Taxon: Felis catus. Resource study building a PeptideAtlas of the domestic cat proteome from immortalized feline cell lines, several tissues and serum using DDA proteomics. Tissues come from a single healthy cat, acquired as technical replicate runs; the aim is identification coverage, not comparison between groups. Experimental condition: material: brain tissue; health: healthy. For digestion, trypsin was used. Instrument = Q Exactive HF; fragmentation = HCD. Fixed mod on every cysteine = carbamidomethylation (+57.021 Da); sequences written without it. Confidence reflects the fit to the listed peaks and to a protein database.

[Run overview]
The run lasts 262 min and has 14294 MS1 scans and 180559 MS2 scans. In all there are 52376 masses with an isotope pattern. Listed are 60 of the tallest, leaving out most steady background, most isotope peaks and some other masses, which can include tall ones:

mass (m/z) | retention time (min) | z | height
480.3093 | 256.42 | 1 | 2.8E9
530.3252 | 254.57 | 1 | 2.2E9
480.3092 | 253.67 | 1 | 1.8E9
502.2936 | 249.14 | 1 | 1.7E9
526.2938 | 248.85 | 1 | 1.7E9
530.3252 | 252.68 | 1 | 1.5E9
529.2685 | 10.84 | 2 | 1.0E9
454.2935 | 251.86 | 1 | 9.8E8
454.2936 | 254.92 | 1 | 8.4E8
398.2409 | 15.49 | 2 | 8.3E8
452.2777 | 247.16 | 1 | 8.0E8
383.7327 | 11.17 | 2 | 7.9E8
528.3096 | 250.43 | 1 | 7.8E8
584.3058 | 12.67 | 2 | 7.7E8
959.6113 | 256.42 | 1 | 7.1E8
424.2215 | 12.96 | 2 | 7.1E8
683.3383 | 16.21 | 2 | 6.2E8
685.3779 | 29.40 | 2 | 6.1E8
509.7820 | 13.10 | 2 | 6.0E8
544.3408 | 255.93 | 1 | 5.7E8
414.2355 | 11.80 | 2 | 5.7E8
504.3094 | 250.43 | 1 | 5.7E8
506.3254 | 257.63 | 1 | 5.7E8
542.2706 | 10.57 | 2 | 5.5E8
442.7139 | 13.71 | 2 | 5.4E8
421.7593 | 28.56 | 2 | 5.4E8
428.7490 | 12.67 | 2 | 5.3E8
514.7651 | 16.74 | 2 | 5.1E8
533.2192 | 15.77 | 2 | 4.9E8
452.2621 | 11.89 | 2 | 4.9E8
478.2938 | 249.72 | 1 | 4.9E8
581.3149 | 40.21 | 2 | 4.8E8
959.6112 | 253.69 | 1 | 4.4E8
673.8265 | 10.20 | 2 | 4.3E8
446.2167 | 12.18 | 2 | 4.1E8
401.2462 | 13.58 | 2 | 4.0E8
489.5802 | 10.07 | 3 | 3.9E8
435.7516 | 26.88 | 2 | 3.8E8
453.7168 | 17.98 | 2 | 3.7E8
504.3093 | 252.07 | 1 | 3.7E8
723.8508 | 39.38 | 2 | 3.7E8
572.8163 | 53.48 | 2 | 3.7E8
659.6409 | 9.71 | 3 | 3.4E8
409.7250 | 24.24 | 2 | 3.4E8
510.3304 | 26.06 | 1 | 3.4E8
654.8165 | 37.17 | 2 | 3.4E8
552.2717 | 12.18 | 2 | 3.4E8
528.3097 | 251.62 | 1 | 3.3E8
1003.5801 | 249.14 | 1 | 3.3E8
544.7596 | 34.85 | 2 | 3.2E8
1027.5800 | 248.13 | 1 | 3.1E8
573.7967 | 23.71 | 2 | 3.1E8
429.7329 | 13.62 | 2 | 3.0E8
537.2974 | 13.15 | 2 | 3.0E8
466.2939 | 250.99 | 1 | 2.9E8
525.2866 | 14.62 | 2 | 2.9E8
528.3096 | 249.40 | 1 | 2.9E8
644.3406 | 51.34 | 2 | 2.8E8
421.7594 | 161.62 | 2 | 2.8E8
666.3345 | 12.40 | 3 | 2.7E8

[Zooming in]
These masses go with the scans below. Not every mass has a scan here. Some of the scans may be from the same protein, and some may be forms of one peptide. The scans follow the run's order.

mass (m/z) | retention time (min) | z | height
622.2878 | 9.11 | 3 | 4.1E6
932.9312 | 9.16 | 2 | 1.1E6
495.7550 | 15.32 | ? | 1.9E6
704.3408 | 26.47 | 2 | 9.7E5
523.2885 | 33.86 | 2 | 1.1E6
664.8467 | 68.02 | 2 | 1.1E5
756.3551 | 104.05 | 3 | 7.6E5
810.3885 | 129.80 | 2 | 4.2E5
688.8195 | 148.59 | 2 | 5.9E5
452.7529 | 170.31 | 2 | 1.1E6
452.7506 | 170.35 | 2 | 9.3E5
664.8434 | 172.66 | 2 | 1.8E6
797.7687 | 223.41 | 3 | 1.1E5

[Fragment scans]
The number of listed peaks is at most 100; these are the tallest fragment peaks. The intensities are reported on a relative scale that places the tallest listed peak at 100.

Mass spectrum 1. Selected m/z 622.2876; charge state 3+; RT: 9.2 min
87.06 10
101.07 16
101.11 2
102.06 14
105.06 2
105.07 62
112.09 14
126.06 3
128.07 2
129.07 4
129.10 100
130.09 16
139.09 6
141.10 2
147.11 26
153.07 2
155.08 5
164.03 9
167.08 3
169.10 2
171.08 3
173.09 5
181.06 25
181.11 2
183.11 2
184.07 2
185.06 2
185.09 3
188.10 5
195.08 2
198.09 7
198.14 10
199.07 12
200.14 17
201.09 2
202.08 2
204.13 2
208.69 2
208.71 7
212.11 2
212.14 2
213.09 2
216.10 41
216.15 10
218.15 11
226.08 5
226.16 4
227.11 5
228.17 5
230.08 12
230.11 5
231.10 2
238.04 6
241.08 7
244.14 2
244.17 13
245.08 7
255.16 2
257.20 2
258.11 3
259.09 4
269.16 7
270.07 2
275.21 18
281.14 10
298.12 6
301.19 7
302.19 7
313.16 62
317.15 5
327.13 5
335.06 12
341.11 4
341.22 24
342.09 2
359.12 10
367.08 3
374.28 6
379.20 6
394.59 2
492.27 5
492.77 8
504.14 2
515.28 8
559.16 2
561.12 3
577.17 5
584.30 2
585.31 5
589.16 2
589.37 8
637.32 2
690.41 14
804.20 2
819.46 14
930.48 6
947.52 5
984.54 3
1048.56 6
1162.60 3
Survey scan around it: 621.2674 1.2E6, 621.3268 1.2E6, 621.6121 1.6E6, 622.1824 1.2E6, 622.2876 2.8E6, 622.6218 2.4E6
Assignments:
129.10 y1-H2O
216.10 b2
147.11 y1
275.21 y2
130.09 y1-NH3
101.07 imm(Q)
102.06 imm(E)
690.41 y6
819.46 y7
199.07 b2-NH3
87.06 imm(N)
359.12 int NDE
198.09 b2-H2O
374.28 y3
1048.56 y9
930.48 y8-NH3
317.15 int TSQ
188.10 a2
947.52 y8
341.11 int NDE-H2O
1162.60 y10
101.11 imm(K)
257.20 y2-H2O
637.32 y11-H2O^2+
First choice: SQNDEENTQETSQVKK (prob. 99%)
Source protein: Mono-ADP ribosylhydrolase 2 (A0ABI7XIN0)

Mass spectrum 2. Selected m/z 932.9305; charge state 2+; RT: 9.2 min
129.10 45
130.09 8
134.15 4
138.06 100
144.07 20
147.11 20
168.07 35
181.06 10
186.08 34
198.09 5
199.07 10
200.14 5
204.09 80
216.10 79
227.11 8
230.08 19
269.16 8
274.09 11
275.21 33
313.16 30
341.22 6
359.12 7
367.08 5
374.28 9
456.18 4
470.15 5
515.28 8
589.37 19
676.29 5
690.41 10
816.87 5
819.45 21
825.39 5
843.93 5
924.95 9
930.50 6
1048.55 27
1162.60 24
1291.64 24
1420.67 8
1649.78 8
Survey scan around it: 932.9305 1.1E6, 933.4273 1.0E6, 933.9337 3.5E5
The same neutral mass as scan 1, in a different charge state and at about the same time. Shared peaks include that scan's b2, y1, y2, y3, y6, y7, y9 and y10.
Assignments:
216.10 b2
129.10 y1-H2O
275.21 y2
1048.55 y9
1291.64 y11
1162.60 y10
819.45 y7
147.11 y1
230.08 int ND
589.37 y5
690.41 y6
199.07 b2-NH3
374.28 y3
1420.67 y12
130.09 y1-NH3
1649.78 y14
359.12 int NDE
930.50 y8-NH3
816.87 y14-NH3^2+
825.39 y14^2+
198.09 b2-H2O
First choice: SQNDEENTQETSQVKK (prob. 99%)
Source protein: Mono-ADP ribosylhydrolase 2 (A0ABI7XIN0)

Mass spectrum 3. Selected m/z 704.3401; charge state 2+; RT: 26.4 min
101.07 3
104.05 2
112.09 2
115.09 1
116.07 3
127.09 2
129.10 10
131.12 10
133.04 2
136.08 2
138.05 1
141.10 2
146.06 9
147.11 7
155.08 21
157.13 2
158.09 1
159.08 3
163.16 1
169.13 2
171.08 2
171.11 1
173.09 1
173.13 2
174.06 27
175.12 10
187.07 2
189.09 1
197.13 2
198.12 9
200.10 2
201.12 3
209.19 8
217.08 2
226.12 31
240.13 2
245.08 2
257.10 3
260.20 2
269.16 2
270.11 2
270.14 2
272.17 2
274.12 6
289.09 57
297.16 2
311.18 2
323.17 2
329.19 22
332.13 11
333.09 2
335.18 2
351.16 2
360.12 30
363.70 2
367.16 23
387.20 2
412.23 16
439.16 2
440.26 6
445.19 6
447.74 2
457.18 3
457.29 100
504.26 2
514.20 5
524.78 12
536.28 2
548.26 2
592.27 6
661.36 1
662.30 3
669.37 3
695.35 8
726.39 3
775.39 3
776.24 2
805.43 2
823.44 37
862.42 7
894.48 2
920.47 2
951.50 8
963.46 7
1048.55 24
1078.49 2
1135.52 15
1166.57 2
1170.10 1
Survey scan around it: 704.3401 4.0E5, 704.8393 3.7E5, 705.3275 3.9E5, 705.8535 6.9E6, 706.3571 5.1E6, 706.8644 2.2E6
Assignments:
457.29 y4
289.09 b2
823.44 y8
226.12 int APG
360.12 b3
174.06 b1
1048.55 y11
367.16 int PGPD
155.08 int PG
412.23 y8^2+
524.78 y11^2+
332.13 a3
129.10 y1-H2O
146.06 a1
951.50 y10
695.35 prec-H2O^2+
147.11 y1
440.26 y4-NH3
514.20 b5
726.39 y7
669.37 y6
159.08 int DA-CO
457.18 b4
447.74 y9^2+
363.70 y7^2+
439.16 b4-H2O
297.16 int APGA
127.09 int PG-CO
187.07 int DA
104.05 imm(M)
311.18 int PGR
323.17 int PGAP
805.43 y8-H2O
894.48 y9
112.09 imm(R-NH3)
First choice: (+42.01)-MDAPGAPGPDPGRK (prob. 99%)
Source protein: Ras homolog family member F, filopodia associated (RHOF, A0ABI7Z3Y2)
Likely also present: LCGDTSLNNMQR (2+), giving y1 175.12, b2 274.12, y4 548.26, y5 662.30, y6 775.39, y7 862.42, y9 1078.49, y10 1135.52

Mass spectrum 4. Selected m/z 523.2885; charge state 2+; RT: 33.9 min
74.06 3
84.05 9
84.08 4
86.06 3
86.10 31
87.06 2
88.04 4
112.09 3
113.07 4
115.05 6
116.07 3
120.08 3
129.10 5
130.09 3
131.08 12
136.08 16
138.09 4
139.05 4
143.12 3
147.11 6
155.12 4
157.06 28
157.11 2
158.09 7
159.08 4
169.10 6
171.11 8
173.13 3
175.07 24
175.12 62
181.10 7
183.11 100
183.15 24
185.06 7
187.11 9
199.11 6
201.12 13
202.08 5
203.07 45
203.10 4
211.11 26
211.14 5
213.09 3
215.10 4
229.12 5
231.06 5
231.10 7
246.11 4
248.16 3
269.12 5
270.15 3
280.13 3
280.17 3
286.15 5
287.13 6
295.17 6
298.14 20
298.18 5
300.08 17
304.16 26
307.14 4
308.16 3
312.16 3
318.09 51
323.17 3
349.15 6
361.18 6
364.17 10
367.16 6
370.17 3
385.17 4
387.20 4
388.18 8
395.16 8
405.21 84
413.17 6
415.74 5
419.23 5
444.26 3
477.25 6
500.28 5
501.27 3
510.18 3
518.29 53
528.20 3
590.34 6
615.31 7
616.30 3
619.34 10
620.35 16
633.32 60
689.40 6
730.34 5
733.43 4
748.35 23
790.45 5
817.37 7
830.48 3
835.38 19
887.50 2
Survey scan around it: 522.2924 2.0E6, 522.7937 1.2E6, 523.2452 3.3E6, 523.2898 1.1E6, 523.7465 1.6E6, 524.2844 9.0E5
Assignments:
86.10 imm(L/I)
131.08 a2
364.17 y3
147.11 y1
477.25 y4
590.34 y5
689.40 y6
790.45 y7
129.10 y1-H2O
159.08 b2
307.14 y2
84.08 imm(K-NH3)
130.09 y1-NH3
74.06 imm(T)
444.26 y8^2+
887.50 y8
First choice: GTPTVLIGCK (prob. 90%)
Source protein: Ras homolog family member F, filopodia associated (RHOF, A0ABI7Z3Y2)

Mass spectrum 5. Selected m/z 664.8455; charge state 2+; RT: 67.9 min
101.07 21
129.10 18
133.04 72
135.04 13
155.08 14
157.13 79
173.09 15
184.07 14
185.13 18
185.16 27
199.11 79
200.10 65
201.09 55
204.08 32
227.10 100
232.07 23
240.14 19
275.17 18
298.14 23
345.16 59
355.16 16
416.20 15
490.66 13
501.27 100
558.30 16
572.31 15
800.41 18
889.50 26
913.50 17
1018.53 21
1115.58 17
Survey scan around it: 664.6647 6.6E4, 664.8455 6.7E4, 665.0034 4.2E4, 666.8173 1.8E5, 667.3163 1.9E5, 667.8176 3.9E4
Assignments:
501.27 y5
157.13 a2
133.04 imm(C(cam))
345.16 b3
298.14 int APE
800.41 y8
275.17 y3
129.10 y1-H2O
185.13 b2
913.50 y9
355.16 int PEAG
572.31 y6
416.20 b4
First choice: AICALDLAPEAGK (prob. 99%)
Source protein: WD repeat-containing protein 54 beta-propeller domain-containing protein (WDR54, A0ABI7YEN1)

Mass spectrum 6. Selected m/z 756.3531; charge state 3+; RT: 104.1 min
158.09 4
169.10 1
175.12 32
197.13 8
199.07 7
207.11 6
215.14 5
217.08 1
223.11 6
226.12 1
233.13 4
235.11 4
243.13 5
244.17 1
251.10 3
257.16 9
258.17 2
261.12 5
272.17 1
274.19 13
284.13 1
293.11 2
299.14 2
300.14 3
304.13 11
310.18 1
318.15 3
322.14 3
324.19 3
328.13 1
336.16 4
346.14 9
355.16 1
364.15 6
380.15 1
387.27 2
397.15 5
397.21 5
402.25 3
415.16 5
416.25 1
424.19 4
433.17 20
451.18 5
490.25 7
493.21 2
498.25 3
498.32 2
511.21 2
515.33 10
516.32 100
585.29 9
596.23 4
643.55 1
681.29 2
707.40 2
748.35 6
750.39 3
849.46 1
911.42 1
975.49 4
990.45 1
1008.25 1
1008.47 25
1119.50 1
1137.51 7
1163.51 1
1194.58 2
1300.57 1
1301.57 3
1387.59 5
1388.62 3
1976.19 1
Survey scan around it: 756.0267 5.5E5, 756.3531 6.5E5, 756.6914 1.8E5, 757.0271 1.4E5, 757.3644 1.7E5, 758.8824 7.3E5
Assignments: nothing assigned
First choice: unassigned

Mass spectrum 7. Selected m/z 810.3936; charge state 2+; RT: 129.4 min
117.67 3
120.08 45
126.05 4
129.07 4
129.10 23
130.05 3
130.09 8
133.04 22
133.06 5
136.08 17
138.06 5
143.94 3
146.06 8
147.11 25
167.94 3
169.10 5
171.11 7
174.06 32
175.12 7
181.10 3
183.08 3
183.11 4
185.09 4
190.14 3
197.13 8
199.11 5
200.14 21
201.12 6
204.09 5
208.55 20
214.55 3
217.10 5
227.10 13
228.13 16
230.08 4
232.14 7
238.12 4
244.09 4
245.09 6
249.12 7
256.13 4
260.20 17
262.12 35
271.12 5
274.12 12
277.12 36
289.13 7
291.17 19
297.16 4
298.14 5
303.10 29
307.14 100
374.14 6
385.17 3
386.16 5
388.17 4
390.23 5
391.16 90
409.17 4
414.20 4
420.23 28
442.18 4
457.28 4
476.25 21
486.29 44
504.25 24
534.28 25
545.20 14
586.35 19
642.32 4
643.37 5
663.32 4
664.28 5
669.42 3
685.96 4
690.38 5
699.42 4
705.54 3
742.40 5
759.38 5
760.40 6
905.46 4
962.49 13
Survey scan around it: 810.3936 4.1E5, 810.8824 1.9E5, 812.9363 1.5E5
Assignments:
120.08 imm(F)
486.29 y4
174.06 b1
303.10 b2
147.11 y1
129.10 y1-H2O
260.20 y2
228.13 int GLG
545.20 b5
962.49 y9
146.06 a1
130.09 y1-NH3
374.14 b3
690.38 y6
905.46 y8
First choice: (+42.01)-MEANGLGSQGFPELK (prob. 99%)
Source protein: Uroporphyrinogen decarboxylase (UROD, A0ABI7ZV93)

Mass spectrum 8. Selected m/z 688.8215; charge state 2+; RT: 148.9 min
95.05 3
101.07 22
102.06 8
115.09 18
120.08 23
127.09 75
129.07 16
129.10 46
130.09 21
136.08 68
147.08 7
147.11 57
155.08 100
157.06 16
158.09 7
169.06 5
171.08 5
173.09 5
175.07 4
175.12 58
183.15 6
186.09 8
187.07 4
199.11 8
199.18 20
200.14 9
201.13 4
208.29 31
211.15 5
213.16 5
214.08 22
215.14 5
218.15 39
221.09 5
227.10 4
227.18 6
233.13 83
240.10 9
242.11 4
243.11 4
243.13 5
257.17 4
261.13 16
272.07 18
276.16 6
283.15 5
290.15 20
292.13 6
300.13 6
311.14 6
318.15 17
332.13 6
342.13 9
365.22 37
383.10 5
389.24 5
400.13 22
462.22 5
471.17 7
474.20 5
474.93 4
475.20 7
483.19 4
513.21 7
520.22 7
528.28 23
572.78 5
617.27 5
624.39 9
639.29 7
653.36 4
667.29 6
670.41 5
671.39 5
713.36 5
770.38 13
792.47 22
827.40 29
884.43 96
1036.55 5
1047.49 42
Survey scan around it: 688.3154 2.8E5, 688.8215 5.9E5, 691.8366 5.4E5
Assignments: nothing assigned
First choice: unknown

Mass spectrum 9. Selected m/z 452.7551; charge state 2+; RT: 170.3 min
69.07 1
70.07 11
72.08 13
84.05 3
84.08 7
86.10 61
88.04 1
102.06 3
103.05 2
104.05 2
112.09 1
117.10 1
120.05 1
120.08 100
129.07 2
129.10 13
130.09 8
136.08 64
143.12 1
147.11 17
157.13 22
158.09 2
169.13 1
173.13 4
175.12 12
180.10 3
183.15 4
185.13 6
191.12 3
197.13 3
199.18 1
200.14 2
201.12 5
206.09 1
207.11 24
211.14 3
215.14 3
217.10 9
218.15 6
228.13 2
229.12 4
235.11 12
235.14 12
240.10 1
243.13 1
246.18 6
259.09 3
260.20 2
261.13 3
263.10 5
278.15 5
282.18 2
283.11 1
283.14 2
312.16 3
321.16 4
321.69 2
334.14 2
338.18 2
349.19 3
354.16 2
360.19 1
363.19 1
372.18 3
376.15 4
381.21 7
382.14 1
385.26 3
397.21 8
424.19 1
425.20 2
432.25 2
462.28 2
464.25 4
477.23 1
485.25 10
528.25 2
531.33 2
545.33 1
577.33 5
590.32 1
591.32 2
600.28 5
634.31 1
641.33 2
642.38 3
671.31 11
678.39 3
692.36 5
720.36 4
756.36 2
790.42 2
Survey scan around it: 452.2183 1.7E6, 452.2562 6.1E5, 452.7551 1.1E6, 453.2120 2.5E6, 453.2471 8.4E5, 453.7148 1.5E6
Assignments:
86.10 imm(L/I)
157.13 a2
147.11 y1
129.10 y1-H2O
130.09 y1-NH3
84.08 imm(K-NH3)
185.13 b2
278.15 y2
720.36 y6
261.13 y2-NH3
349.19 y3
84.05 imm(E-H2O)
372.18 int LEE
102.06 imm(E)
462.28 y4
104.05 imm(M)
591.32 y5
354.16 int LEE-H2O
425.20 b4-H2O
First choice: ALEELAMK (prob. 90%)
Source protein: Tubulin polymerization-promoting protein family member 3 (TPPP3, A0ABI7W862)

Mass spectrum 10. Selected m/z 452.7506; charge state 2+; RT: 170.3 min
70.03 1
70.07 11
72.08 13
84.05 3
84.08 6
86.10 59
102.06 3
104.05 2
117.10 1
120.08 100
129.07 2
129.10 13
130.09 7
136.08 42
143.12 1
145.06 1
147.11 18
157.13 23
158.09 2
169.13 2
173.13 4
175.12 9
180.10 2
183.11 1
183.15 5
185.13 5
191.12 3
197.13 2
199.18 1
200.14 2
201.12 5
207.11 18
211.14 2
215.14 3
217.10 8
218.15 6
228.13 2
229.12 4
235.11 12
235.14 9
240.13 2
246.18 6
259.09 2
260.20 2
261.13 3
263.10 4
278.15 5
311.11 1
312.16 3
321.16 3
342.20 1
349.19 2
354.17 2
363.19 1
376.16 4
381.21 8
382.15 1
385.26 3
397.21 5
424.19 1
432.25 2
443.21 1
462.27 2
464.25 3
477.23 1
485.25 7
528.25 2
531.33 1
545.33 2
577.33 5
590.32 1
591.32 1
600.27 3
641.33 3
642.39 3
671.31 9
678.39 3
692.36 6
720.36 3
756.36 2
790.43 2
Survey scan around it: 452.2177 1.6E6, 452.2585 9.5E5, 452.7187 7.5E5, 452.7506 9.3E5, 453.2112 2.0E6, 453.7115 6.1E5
The same precursor as scan 9 and at about the same time. Shared peaks include that scan's b2, y1, y2, y3, y4, y5 and y6.
Assignments:
86.10 imm(L/I)
157.13 a2
147.11 y1
129.10 y1-H2O
130.09 y1-NH3
84.08 imm(K-NH3)
185.13 b2
278.15 y2
720.36 y6
261.13 y2-NH3
84.05 imm(E-H2O)
102.06 imm(E)
349.19 y3
104.05 imm(M)
462.27 y4
443.21 b4
591.32 y5
First choice: ALEELAMK (prob. 99%)
Source protein: Tubulin polymerization-promoting protein family member 3 (TPPP3, A0ABI7W862)

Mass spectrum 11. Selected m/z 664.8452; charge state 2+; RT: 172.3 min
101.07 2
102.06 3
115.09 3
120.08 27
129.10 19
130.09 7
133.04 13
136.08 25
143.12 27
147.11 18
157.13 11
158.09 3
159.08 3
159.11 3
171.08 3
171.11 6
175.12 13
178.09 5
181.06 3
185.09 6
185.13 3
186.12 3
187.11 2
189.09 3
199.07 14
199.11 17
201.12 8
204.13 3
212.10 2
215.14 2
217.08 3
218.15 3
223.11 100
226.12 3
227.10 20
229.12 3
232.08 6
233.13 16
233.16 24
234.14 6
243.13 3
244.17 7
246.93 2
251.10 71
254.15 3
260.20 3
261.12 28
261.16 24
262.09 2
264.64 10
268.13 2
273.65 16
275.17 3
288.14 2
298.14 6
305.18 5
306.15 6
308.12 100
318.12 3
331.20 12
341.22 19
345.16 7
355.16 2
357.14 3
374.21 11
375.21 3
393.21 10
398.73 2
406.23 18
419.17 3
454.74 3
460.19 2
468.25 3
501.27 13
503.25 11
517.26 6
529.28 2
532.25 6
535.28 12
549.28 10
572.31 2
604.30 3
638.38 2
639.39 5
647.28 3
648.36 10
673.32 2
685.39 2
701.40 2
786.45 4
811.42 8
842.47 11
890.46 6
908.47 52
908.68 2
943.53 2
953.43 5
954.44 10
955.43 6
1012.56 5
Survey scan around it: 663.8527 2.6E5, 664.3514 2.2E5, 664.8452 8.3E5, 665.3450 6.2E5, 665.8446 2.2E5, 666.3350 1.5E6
The same precursor as scan 5, but 104 min later. The peaks in common include scan 5's b2, b3, y3, y5 and y6.
Assignments:
129.10 y1-H2O
147.11 y1
501.27 y5
133.04 imm(C(cam))
157.13 a2
130.09 y1-NH3
345.16 b3
275.17 y3
102.06 imm(E)
185.13 b2
186.12 y2-H2O
204.13 y2
685.39 y7
187.11 y2-NH3
572.31 y6
529.28 b5
First choice: AICALDLAPEAGK (prob. 90%)
Source protein: WD repeat-containing protein 54 beta-propeller domain-containing protein (WDR54, A0ABI7YEN1)

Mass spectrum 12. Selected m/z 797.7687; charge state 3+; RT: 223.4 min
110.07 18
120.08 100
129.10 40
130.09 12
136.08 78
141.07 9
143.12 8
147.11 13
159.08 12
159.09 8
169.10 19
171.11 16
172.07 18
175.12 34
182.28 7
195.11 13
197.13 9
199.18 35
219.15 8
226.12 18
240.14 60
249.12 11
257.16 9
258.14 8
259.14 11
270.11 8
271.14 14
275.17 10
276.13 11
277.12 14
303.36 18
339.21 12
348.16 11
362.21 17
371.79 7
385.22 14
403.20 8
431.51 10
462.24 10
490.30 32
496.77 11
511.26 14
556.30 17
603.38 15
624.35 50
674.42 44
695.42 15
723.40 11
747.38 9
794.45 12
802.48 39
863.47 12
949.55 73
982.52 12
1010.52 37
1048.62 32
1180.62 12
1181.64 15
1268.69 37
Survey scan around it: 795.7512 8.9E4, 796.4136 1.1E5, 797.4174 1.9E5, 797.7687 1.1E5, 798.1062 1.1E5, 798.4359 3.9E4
Assignments:
120.08 imm(F)
136.08 imm(Y)
949.55 y8
240.14 int PAA
624.35 b6
674.42 y6
802.48 y7
1010.52 b10
1268.69 y11
175.12 y1
1048.62 y9
490.30 y4
169.10 int PA
362.21 b7^2+
171.11 int AV
695.42 a7
603.38 y5
385.22 b3
863.47 b9-H2O
794.45 b8
159.08 int AS
339.21 int PAAV
1180.62 b12
259.14 y2-NH3
496.77 b10-H2O^2+
723.40 b7
276.13 int FQ
141.07 int AS-H2O
143.12 int AV-CO
258.14 int VAS
First choice: LRDPAAVASELGYVFQAITLTR (prob. 99%)
Source protein: Uroporphyrinogen decarboxylase (UROD, A0ABI7ZV93)

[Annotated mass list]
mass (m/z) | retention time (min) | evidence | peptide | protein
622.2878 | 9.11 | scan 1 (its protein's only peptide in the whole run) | SQNDEENTQETSQVKK | Mono-ADP ribosylhydrolase 2 (A0ABI7XIN0) (rests on one peptide)
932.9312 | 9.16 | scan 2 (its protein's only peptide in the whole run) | SQNDEENTQETSQVKK | Mono-ADP ribosylhydrolase 2 (A0ABI7XIN0) (rests on one peptide)
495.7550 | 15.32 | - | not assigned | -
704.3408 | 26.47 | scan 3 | (+42.01)-MDAPGAPGPDPGRK | RHOF
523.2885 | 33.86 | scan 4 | GTPTVLIGCK | RHOF
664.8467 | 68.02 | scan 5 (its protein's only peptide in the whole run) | AICALDLAPEAGK | WDR54 (rests on one peptide)
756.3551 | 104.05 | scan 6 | not assigned | -
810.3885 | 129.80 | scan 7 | (+42.01)-MEANGLGSQGFPELK | UROD
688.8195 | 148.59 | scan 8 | not assigned | -
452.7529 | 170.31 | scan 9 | ALEELAMK | TPPP3
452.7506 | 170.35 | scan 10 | ALEELAMK | TPPP3
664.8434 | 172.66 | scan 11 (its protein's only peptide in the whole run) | AICALDLAPEAGK | WDR54 (rests on one peptide)
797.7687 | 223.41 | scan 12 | LRDPAAVASELGYVFQAITLTR | UROD

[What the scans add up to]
- Scans 3 and 4: 2 peptides of Ras homolog family member F, filopodia associated (RHOF, A0ABI7Z3Y2). These scans cover residues 1-14 and 119-128 of its 293 residues.
- Scans 7 and 12: 2 peptides of Uroporphyrinogen decarboxylase (UROD, A0ABI7ZV93). These scans cover residues 1-15 and 121-142 of its 367 residues.